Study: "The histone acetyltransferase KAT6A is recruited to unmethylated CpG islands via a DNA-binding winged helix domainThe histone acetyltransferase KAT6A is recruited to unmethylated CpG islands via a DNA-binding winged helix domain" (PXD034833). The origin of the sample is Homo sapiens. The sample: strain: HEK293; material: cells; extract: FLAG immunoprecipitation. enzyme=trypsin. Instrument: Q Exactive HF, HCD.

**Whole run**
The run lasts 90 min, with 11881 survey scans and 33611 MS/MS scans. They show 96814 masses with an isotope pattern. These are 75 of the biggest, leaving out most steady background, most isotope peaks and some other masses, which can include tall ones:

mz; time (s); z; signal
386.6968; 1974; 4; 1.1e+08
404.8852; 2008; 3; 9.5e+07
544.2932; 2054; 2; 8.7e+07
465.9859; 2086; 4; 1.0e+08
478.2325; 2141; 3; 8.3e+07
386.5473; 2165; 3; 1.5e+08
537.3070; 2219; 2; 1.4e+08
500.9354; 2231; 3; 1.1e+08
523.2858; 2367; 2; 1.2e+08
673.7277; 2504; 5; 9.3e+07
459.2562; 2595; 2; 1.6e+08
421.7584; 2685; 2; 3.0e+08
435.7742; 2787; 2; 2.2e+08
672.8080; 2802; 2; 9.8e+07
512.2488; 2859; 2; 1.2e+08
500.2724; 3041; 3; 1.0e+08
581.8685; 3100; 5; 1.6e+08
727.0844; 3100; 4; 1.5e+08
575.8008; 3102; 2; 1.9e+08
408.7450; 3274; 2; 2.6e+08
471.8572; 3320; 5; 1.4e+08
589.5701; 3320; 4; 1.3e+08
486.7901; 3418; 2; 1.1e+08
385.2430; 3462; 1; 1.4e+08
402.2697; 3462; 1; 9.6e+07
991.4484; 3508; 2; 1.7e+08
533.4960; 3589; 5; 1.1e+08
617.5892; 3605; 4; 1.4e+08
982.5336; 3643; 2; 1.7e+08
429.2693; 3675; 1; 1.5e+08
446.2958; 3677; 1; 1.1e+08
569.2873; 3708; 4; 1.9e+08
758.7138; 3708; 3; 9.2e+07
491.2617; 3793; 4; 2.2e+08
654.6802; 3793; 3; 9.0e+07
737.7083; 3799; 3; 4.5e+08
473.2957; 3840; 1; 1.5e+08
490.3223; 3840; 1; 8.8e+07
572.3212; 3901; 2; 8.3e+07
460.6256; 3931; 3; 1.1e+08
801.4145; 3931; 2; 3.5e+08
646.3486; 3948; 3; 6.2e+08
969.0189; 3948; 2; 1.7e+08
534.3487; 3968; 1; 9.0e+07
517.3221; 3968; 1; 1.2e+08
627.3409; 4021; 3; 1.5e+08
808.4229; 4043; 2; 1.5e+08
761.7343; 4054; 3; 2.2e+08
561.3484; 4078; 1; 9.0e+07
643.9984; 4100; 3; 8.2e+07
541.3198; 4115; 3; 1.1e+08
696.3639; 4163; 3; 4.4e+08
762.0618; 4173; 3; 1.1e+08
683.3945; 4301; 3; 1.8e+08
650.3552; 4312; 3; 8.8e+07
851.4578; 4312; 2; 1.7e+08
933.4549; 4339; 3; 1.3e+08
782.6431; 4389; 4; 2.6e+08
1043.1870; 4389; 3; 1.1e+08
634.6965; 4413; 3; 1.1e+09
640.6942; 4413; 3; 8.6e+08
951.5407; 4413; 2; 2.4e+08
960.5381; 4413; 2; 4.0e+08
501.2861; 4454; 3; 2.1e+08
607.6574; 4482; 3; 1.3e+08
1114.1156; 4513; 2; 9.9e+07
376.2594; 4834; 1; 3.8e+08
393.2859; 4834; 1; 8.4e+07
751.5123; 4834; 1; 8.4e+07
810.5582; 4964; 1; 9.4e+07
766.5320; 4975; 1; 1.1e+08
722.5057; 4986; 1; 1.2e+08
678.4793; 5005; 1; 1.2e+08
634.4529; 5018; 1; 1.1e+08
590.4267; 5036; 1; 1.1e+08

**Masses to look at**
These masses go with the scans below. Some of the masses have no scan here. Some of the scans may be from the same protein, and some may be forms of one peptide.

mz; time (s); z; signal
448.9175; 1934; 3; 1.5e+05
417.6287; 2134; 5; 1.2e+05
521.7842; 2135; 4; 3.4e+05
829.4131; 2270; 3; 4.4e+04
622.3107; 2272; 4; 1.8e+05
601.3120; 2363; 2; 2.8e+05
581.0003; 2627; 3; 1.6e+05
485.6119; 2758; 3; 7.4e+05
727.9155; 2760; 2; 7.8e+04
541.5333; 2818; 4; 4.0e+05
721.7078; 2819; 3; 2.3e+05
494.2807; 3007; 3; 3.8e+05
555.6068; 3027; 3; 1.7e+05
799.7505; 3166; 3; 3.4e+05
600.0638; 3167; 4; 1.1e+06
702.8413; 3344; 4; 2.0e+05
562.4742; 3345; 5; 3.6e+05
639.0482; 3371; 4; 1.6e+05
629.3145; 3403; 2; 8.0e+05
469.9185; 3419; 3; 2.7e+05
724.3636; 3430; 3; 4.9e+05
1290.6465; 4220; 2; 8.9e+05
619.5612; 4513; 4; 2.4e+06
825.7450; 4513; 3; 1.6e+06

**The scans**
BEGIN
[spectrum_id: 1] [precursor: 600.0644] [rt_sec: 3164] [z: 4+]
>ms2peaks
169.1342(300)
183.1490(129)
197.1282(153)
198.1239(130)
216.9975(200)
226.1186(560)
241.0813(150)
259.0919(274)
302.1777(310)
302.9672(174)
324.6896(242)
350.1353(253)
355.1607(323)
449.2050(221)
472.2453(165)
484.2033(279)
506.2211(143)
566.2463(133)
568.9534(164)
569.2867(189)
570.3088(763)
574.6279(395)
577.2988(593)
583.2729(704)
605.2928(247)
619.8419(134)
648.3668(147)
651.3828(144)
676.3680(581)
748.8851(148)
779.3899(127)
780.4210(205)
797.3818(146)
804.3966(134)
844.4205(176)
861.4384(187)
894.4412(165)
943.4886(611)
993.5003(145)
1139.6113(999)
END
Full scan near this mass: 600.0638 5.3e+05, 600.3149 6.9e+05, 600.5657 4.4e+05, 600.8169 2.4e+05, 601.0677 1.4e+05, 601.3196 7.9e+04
First choice: VKEGYVPQEEVPVYENKYVK (strong, 90%)
Source protein: Partner of Y14 and mago (PYM1, Q9BRP8)
Fragment annotation: 169.1342 = int VP-CO; 197.1282 = int VP; 198.1239 = int PQ-CO; 226.1186 = int PQ; 241.0813 = int EE-H2O; 259.0919 = int EE; 350.1353 = int EGY; 355.1607 = int PQE; 449.2050 = int EGYV; 472.2453 = y7++; 484.2033 = int PQEE; 506.2211 = int VYEN; 570.3088 = y9++; 574.6279 = y14+++; 577.2988 = b5; 583.2729 = int PQEEV; 619.8419 = y10++; 648.3668 = a6; 651.3828 = y5; 676.3680 = b6; 748.8851 = y12++; 780.4210 = y6; 804.3966 = y13-NH3++; 861.4384 = y14++; 943.4886 = y7; 1139.6113 = y9

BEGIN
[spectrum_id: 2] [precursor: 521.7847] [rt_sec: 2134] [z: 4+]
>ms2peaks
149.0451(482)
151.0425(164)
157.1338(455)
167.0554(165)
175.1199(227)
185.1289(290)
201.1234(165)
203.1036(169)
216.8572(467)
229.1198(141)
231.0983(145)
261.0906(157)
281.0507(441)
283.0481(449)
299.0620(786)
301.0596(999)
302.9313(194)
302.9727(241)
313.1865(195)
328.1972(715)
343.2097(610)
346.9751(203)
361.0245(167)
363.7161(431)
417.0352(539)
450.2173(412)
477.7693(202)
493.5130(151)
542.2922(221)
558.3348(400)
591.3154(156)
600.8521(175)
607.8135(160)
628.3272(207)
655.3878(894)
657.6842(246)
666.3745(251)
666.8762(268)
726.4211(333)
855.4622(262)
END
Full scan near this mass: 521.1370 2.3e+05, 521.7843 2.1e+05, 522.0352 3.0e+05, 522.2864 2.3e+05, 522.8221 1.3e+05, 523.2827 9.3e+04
First choice: LAQKEKTAMEVEAPSKPAR (very strong, 99%)
Source protein: Uncharacterized protein C11orf98 (C11orf98, E9PRG8)
Fragment annotation: 157.1338 = a2; 175.1199 = y1; 185.1289 = b2; 201.1234 = int EV-CO; 229.1198 = int EV; 261.0906 = int ME; 313.1865 = b3; 328.1972 = y6++; 343.2097 = y3; 363.7161 = y7++; 477.7693 = y9++; 493.5130 = y18++++; 542.2922 = y10++; 558.3348 = y5; 591.3154 = y16+++; 607.8135 = y11++; 655.3878 = y6; 657.6842 = y18+++; 726.4211 = y7; 855.4622 = y8

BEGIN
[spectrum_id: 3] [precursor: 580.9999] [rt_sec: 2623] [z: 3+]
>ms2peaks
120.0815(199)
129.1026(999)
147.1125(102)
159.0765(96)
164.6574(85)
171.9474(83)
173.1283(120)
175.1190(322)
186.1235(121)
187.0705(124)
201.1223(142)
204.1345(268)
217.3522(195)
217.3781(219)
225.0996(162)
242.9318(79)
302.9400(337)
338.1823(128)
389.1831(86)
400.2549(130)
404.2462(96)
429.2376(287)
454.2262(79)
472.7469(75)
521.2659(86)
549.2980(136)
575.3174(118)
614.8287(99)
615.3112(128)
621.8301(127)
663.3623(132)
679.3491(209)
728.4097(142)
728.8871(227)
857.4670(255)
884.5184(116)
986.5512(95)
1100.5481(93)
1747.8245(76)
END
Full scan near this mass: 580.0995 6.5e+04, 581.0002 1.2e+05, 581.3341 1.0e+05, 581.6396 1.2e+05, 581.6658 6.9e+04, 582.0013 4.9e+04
First choice: TGKLLKGGEPDLQTVGK (very strong, 99%)
Source protein: Nucleolar GTP-binding protein 2 (GNL2, Q13823)
Fragment annotation: 129.1026 = y1-H2O; 147.1125 = y1; 159.0765 = b2; 186.1235 = y2-H2O; 204.1345 = y2; 400.2549 = b4; 404.2462 = y4; 429.2376 = y8++; 454.2262 = int PDLQ; 575.3174 = p-NH3+++; 614.8287 = y12++; 857.4670 = y8; 884.5184 = b9; 1100.5481 = y11

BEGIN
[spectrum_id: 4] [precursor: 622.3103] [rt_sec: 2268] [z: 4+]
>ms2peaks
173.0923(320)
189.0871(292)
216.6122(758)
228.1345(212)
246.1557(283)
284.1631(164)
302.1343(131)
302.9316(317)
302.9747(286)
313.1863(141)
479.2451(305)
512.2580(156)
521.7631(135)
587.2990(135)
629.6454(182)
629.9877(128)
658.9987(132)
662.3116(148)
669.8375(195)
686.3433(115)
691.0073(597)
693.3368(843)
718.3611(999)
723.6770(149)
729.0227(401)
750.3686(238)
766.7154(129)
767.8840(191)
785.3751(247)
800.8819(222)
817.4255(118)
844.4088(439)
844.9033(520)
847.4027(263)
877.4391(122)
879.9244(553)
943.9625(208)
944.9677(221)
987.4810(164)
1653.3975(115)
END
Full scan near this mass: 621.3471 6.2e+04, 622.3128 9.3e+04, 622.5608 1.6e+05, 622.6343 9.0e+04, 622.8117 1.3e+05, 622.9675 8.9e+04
First choice: STINPSKASTNPDRVQGAGGQNMR (very strong, 99%)
Source protein: Nucleolar GTP-binding protein 2 (GNL2, Q13823)
Fragment annotation: 189.0871 = b2; 228.1345 = int IN; 284.1631 = b3-H2O; 313.1863 = int PSK; 587.2990 = y11++; 629.6454 = y18+++; 691.0073 = y20+++; 693.3368 = y13++; 729.0227 = y21+++; 750.3686 = y14++; 766.7154 = y22+++; 800.8819 = y15++; 844.4088 = y16++; 844.9033 = y16++ isotope; 877.4391 = b17++; 879.9244 = y17++; 943.9625 = y18++; 987.4810 = y19++

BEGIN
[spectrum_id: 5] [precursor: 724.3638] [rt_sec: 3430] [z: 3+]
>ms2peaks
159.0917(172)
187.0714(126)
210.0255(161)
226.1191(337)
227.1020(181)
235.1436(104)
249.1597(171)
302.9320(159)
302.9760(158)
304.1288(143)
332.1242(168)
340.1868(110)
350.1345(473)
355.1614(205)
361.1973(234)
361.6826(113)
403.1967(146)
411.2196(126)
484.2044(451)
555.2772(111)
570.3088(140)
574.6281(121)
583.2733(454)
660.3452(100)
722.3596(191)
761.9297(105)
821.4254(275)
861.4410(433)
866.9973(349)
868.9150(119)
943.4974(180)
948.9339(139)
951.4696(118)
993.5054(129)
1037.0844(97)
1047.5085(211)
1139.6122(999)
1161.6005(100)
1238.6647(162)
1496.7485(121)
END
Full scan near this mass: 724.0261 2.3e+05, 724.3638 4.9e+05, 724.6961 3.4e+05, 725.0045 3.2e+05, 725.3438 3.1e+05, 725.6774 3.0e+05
First choice: EGYVPQEEVPVYENKYVK as its M+1 isotope (strong, 90%)
Source protein: Partner of Y14 and mago (PYM1, Q9BRP8)
Fragment annotation: 187.0714 = b2; 332.1242 = b3-H2O; 350.1345 = b3; 355.1614 = int PQE; 484.2044 = int PQEE; 570.3088 = y9++; 583.2733 = int PQEEV; 861.4410 = y14++; 943.4974 = y7; 1139.6122 = y9

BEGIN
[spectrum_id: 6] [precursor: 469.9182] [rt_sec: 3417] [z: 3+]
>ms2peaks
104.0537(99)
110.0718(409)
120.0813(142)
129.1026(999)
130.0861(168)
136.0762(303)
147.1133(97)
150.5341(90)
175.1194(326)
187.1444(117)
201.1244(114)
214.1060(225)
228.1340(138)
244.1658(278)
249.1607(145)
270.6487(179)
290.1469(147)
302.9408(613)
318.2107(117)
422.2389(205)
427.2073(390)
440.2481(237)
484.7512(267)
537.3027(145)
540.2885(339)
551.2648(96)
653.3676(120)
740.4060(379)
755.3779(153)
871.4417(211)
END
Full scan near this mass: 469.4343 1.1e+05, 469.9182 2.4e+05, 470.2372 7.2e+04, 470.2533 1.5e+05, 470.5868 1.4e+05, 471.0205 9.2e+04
First choice: [Gln->pyro-Glu]-QSKLPMSLLHDR (very strong, 99%)
Source protein: Nucleolar GTP-binding protein 2 (GNL2, Q13823)
Fragment annotation: 104.0537 = imm M; 110.0718 = imm H; 175.1194 = y1; 201.1244 = int SL; 214.1060 = y3++; 270.6487 = y4++; 290.1469 = y2; 422.2389 = b4-H2O; 427.2073 = y3; 440.2481 = b4; 484.7512 = y8++; 537.3027 = b5; 540.2885 = y4; 653.3676 = y5; 740.4060 = y6; 755.3779 = b7; 871.4417 = y7

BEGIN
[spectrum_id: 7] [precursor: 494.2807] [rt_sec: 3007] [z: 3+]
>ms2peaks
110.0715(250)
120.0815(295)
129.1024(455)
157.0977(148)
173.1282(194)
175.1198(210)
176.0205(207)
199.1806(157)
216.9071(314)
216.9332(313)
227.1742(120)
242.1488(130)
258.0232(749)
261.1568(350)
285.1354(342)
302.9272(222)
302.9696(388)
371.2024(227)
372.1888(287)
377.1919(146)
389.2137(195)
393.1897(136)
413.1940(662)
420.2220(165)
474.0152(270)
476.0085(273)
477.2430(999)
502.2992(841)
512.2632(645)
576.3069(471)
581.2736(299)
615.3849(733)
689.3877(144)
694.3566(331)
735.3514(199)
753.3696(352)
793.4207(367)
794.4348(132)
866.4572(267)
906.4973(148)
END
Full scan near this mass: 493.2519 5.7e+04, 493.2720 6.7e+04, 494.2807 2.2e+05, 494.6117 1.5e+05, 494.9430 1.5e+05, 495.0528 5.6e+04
First choice: FHQVPSGIILQNK (very strong, 99%)
Source protein: BRD4-interacting chromatin-remodeling complex-associated protein (BICRA, Q9NZM4)
Fragment annotation: 110.0715 = imm H; 120.0815 = imm F; 129.1024 = y1-H2O; 199.1806 = int II-CO; 227.1742 = int II; 242.1488 = int LQ; 261.1568 = y2; 285.1354 = b2; 371.2024 = y3-H2O; 372.1888 = y3-NH3; 377.1919 = b7++; 389.2137 = y3; 413.1940 = b3; 502.2992 = y4; 512.2632 = b4; 615.3849 = y5; 753.3696 = b7; 866.4572 = b8

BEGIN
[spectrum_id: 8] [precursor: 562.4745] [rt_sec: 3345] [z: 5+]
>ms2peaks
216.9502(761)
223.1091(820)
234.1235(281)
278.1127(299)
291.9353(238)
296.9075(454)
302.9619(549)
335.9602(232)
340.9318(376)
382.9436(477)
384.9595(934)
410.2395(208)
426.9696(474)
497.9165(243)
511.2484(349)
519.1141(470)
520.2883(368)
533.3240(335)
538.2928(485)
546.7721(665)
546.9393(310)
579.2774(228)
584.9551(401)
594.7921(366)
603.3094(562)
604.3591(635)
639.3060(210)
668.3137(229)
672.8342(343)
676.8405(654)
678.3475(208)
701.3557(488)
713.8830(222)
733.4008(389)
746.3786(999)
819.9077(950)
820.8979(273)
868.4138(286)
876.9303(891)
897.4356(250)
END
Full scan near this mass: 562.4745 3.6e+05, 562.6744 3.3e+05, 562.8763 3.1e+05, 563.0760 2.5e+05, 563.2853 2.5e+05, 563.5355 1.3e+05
First choice: EAVKQYSSYNFFRPDNEEAMKVR (strong, 90%)
Source protein: 6-phosphofructo-2-kinase/fructose-2,6-bisphosphatase 3 (PFKFB3, Q16875)
Fragment annotation: 278.1127 = int YN; 410.2395 = b4-H2O; 497.9165 = y12+++; 533.3240 = y4; 538.2928 = b5-H2O; 546.9393 = y13+++; 584.9551 = y14+++; 594.7921 = y10++; 604.3591 = y5; 639.3060 = y15+++; 668.3137 = y16+++; 672.8342 = y11++; 701.3557 = b6-H2O; 733.4008 = y6; 746.3786 = y12++; 819.9077 = y13++; 868.4138 = y14-NH3++; 876.9303 = y14++

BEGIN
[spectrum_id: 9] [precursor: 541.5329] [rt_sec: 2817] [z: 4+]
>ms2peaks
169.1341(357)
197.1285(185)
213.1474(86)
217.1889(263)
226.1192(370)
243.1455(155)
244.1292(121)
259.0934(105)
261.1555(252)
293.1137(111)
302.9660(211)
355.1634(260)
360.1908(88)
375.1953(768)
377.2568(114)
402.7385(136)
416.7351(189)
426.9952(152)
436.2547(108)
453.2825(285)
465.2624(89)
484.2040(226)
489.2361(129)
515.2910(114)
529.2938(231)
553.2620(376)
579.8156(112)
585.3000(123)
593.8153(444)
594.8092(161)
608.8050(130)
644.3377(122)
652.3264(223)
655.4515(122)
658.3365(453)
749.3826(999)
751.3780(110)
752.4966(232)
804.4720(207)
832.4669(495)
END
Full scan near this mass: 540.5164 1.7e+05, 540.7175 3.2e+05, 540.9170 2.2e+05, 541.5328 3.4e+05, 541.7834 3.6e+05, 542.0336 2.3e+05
First choice: RVKEGYVPQEEVPVYENK (very strong, 99%)
Source protein: Partner of Y14 and mago (PYM1, Q9BRP8)
Fragment annotation: 169.1341 = int VP-CO; 197.1285 = int VP; 226.1192 = int PQ; 243.1455 = y2-H2O; 244.1292 = y2-NH3; 259.0934 = int EE; 261.1555 = y2; 293.1137 = int YE; 355.1634 = int PQE; 360.1908 = int YVP; 375.1953 = y6++; 416.7351 = b7++; 465.2624 = b8++; 484.2040 = int PQEE; 489.2361 = int PVYE; 529.2938 = b9++; 553.2620 = y4; 585.3000 = b10-NH3++; 593.8153 = b10++; 652.3264 = y5; 658.3365 = b11++; 749.3826 = y6; 804.4720 = a7; 832.4669 = b7

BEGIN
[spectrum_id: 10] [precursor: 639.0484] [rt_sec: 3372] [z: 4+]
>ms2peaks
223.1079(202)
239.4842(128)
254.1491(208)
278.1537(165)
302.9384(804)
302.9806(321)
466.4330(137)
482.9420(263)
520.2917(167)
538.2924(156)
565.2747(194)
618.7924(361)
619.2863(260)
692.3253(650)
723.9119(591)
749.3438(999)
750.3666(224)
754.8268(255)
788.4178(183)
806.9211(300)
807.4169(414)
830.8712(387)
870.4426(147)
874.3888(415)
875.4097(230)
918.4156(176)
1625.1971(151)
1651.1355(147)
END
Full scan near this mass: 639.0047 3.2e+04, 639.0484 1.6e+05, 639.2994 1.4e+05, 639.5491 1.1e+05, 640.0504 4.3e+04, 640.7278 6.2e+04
Against scan 8, this peptide measures about 255.17 Da lighter. Shifted by that mass, divided by the ion's charge: scan 8's y4 to 278.1537 (y2 here), y12++ to 618.7924 (y10++ here), y13++ to 692.3253 (y11++ here), y14++ to 749.3438 (y12++ here).
First choice: EAVKQYSSYNFFRPDNEEAMK (strong, 90%)
Source protein: 6-phosphofructo-2-kinase/fructose-2,6-bisphosphatase 3 (PFKFB3, Q16875)
Fragment annotation: 278.1537 = y2; 538.2924 = b5-H2O; 618.7924 = y10++; 692.3253 = y11++; 749.3438 = y12++; 830.8712 = y13++; 874.3888 = y14++; 875.4097 = b8-H2O

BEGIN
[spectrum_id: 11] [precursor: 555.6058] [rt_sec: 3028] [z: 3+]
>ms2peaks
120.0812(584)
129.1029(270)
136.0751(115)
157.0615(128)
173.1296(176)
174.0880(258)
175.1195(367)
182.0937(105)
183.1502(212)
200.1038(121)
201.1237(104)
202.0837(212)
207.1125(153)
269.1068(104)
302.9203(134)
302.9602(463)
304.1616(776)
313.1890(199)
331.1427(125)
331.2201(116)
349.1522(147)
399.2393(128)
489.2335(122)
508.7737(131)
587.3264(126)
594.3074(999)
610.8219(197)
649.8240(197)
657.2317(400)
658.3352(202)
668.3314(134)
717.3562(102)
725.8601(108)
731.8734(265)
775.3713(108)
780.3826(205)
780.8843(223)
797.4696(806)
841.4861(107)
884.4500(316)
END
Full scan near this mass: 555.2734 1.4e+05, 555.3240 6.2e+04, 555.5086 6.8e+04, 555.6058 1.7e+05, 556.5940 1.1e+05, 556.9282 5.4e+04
First choice: no confident match

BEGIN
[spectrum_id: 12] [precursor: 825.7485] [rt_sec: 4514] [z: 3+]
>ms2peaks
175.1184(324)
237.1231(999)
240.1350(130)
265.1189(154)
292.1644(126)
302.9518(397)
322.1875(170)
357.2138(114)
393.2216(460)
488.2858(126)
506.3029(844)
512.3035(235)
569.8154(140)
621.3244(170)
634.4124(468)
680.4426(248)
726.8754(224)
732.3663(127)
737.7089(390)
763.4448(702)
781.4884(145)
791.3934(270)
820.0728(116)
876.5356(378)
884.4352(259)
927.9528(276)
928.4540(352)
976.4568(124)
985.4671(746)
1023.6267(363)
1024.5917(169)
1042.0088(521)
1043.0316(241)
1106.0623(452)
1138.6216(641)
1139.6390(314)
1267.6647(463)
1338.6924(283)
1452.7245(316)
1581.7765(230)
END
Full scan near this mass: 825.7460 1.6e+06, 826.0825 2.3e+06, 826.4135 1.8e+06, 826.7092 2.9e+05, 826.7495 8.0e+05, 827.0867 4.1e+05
First choice: TYKIDSWENAEDFLEKLAFR (very strong, 99%)
Source protein: Nucleolar GTP-binding protein 2 (GNL2, Q13823)
Fragment annotation: 175.1184 = y1; 237.1231 = a2; 265.1189 = b2; 292.1644 = int YK; 322.1875 = y2; 357.2138 = int KID; 393.2216 = y3; 488.2858 = b4-H2O; 506.3029 = b4; 512.3035 = y8++; 569.8154 = y9++; 621.3244 = b5; 634.4124 = y5; 726.8754 = y12++; 737.7089 = y18+++; 763.4448 = y6; 791.3934 = y13++; 820.0728 = p-NH3+++; 876.5356 = y7; 884.4352 = y14++; 927.9528 = y15++; 928.4540 = y15++ isotope; 976.4568 = b16-H2O++; 985.4671 = b16++; 1042.0088 = b17++; 1106.0623 = y18++; 1138.6216 = y9; 1267.6647 = y10; 1338.6924 = y11; 1452.7245 = y12; 1581.7765 = y13

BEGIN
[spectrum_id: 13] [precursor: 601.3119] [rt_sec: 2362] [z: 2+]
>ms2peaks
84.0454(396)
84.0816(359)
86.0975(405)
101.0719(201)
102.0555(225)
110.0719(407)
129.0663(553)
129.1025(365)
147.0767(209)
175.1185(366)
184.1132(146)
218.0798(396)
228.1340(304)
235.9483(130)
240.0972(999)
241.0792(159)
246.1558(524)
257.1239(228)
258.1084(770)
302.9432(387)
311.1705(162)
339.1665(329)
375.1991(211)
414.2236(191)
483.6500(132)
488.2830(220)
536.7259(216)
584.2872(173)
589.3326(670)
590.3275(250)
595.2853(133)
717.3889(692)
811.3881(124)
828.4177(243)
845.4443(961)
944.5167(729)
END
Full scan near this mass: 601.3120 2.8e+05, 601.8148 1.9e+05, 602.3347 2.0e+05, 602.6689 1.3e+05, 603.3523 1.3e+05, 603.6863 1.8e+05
First choice: QEVVAGDVGTAR (strong, 90%)
Source protein: Xin actin-binding repeat-containing protein 1 (XIRP1, Q702N8)
Fragment annotation: 84.0454 = imm E-H2O; 101.0719 = a1; 102.0555 = imm E; 129.0663 = int AG; 175.1185 = y1; 228.1340 = int VAG; 240.0972 = b2-H2O; 241.0792 = b2-NH3; 246.1558 = y2; 258.1084 = b2; 339.1665 = b3-H2O; 414.2236 = y9-H2O++; 828.4177 = y9-NH3; 845.4443 = y9; 944.5167 = y10

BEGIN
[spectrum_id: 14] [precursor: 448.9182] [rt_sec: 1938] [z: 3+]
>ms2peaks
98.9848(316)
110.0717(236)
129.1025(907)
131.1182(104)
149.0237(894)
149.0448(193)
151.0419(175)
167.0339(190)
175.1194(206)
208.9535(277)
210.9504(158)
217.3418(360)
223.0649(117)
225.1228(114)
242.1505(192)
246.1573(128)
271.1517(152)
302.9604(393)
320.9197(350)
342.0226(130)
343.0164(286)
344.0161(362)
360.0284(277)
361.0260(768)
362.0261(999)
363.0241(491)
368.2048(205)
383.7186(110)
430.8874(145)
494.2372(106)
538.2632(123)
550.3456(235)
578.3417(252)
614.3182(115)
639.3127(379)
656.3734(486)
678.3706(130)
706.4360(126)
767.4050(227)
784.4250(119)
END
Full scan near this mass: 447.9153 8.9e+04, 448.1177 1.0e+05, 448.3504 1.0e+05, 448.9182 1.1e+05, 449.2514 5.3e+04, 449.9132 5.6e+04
First choice: NRPPIKTYEAR (very strong, 99%)
Source protein: BRD4-interacting chromatin-remodeling complex-associated protein (BICRA, Q9NZM4)
Fragment annotation: 175.1194 = y1; 246.1573 = y2; 271.1517 = b2; 368.2048 = b3; 538.2632 = y4; 550.3456 = a5; 578.3417 = b5; 639.3127 = y5; 706.4360 = b6; 767.4050 = y6

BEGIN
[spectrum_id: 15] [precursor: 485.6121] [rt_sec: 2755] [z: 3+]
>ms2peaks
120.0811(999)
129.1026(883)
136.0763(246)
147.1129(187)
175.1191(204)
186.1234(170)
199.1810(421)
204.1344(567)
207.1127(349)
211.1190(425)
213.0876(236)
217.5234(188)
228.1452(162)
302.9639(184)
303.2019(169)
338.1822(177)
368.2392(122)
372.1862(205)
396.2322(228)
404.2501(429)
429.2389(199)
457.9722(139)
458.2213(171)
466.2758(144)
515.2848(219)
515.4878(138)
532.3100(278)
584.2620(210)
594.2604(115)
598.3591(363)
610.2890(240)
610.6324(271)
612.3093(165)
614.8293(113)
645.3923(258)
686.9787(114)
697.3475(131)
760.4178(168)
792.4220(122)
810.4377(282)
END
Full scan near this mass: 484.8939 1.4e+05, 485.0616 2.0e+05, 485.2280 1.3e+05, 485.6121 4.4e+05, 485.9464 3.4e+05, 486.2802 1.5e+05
Compared with scan 3, the neutral mass is about 286.16 Da lighter. Shared peaks include that scan's y1, y2, y4, y8++ and y12++. Moved by the same mass: scan 3's b9 to 598.3591 (b6 here).
First choice: LLKGGEPDLQTVGK (very strong, 99%)
Source protein: Nucleolar GTP-binding protein 2 (GNL2, Q13823)
Fragment annotation: 129.1026 = y1-H2O; 147.1129 = y1; 186.1234 = y2-H2O; 199.1810 = a2; 204.1344 = y2; 303.2019 = y3; 372.1862 = int KGGE; 404.2501 = y4; 429.2389 = y8++; 458.2213 = int DLQT; 515.2848 = y5-NH3; 532.3100 = y5; 598.3591 = b6; 614.8293 = y12++; 645.3923 = y6; 760.4178 = y7; 792.4220 = b8-H2O; 810.4377 = b8

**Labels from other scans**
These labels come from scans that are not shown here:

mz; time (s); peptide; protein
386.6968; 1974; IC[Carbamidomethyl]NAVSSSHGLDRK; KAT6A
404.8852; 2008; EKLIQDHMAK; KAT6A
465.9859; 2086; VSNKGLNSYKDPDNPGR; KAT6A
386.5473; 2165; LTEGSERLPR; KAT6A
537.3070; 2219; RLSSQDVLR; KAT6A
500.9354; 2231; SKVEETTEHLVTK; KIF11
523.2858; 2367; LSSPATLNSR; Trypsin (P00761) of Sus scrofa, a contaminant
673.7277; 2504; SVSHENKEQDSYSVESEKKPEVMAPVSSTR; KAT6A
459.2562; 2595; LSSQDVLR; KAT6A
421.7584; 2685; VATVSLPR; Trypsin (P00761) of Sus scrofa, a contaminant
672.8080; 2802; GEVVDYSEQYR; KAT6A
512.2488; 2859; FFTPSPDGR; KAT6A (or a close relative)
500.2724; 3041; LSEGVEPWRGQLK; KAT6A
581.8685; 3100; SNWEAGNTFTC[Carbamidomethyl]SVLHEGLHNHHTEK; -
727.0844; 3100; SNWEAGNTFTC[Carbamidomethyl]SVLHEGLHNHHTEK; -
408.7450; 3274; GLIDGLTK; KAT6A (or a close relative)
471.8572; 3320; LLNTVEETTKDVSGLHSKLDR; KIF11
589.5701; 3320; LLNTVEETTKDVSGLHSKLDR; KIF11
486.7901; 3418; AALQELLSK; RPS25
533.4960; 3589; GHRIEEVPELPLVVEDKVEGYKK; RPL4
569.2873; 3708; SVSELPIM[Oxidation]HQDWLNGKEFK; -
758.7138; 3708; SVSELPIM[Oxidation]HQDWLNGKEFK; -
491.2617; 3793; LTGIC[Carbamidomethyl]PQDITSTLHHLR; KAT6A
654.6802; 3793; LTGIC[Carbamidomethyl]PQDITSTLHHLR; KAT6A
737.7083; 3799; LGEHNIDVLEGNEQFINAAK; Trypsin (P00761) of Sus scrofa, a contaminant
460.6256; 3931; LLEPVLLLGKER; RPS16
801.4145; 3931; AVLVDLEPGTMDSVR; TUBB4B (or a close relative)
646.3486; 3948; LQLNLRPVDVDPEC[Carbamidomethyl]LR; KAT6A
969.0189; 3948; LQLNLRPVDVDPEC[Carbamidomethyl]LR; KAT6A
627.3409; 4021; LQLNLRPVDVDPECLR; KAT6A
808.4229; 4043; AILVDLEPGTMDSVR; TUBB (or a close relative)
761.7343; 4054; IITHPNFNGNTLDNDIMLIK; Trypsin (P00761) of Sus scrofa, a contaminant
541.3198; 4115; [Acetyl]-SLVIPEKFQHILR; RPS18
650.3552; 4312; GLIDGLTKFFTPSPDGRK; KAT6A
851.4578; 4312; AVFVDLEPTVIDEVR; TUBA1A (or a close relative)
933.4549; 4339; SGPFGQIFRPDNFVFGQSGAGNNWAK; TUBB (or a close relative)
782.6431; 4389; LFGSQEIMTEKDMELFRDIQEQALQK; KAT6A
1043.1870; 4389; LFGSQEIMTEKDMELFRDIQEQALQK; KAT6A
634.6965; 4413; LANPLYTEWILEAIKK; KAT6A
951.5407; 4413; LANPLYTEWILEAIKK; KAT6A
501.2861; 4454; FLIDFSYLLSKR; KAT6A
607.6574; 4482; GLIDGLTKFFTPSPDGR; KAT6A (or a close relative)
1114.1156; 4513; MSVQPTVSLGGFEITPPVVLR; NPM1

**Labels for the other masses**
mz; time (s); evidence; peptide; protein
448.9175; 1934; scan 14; NRPPIKTYEAR; BICRA
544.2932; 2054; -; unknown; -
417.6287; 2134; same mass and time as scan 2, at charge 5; LAQKEKTAMEVEAPSKPAR; C11orf98
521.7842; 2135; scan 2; LAQKEKTAMEVEAPSKPAR; C11orf98
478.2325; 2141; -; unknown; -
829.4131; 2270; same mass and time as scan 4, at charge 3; STINPSKASTNPDRVQGAGGQNMR; GNL2
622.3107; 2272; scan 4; STINPSKASTNPDRVQGAGGQNMR; GNL2
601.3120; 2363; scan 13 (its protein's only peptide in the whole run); QEVVAGDVGTAR; XIRP1 (rests on one peptide)
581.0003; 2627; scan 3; TGKLLKGGEPDLQTVGK; GNL2
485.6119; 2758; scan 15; LLKGGEPDLQTVGK; GNL2
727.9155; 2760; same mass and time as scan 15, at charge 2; LLKGGEPDLQTVGK; GNL2
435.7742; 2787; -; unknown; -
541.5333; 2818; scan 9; RVKEGYVPQEEVPVYENK; PYM1
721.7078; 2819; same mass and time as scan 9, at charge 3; RVKEGYVPQEEVPVYENK; PYM1
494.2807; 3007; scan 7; FHQVPSGIILQNK; BICRA
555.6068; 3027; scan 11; unknown; -
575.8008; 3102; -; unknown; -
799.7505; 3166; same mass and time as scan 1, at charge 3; VKEGYVPQEEVPVYENKYVK; PYM1
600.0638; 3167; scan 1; VKEGYVPQEEVPVYENKYVK; PYM1
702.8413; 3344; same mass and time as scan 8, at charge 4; EAVKQYSSYNFFRPDNEEAMKVR; PFKFB3
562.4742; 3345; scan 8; EAVKQYSSYNFFRPDNEEAMKVR; PFKFB3
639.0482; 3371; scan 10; EAVKQYSSYNFFRPDNEEAMK; PFKFB3
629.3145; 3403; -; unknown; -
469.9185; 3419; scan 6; [Gln->pyro-Glu]-QSKLPMSLLHDR; GNL2
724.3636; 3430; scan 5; EGYVPQEEVPVYENKYVK as its M+1 isotope; PYM1
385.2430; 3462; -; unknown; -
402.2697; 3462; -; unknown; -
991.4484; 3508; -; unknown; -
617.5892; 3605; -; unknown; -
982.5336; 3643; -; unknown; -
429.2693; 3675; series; likely an ethoxylated polymer, in a series 44.026 Da apart in neutral mass; -
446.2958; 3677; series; likely an ethoxylated polymer, in a series 44.026 Da apart in neutral mass; -
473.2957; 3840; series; likely an ethoxylated polymer, in a series 44.026 Da apart in neutral mass; -
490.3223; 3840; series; likely an ethoxylated polymer, in a series 44.026 Da apart in neutral mass; -
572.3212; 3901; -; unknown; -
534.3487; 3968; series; likely an ethoxylated polymer, in a series 44.026 Da apart in neutral mass; -
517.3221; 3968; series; likely an ethoxylated polymer, in a series 44.026 Da apart in neutral mass; -
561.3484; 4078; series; likely an ethoxylated polymer, in a series 44.026 Da apart in neutral mass; -
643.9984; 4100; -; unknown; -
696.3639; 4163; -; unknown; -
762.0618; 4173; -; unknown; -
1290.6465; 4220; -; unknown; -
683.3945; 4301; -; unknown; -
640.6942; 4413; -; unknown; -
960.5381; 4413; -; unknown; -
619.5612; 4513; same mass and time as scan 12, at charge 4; TYKIDSWENAEDFLEKLAFR; GNL2
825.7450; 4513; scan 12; TYKIDSWENAEDFLEKLAFR; GNL2
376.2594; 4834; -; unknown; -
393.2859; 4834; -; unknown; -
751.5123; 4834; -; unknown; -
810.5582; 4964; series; likely an ethoxylated polymer, in a series 44.026 Da apart in neutral mass; -
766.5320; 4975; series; likely an ethoxylated polymer, in a series 44.026 Da apart in neutral mass; -
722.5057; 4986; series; likely an ethoxylated polymer, in a series 44.026 Da apart in neutral mass; -
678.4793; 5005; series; likely an ethoxylated polymer, in a series 44.026 Da apart in neutral mass; -
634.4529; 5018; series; likely an ethoxylated polymer, in a series 44.026 Da apart in neutral mass; -
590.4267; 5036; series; likely an ethoxylated polymer, in a series 44.026 Da apart in neutral mass; -

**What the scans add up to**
- Scans 1, 5 and 9: 3 peptides of Partner of Y14 and mago (PYM1, Q9BRP8). These scans cover residues 31-51 of its 204 residues.
- Scans 3, 4, 6, 12 and 15: 5 peptides of Nucleolar GTP-binding protein 2 (GNL2, Q13823). These scans cover residues 10-33, 113-124 and 409-445 of its 731 residues.
- Scans 7 and 14: 2 peptides of BRD4-interacting chromatin-remodeling complex-associated protein (BICRA, Q9NZM4). These scans cover residues 963-975 and 1293-1303 of its 1560 residues.
- Scans 8 and 10: 2 peptides of 6-phosphofructo-2-kinase/fructose-2,6-bisphosphatase 3 (PFKFB3, Q16875). These scans cover residues 77-99 of its 520 residues.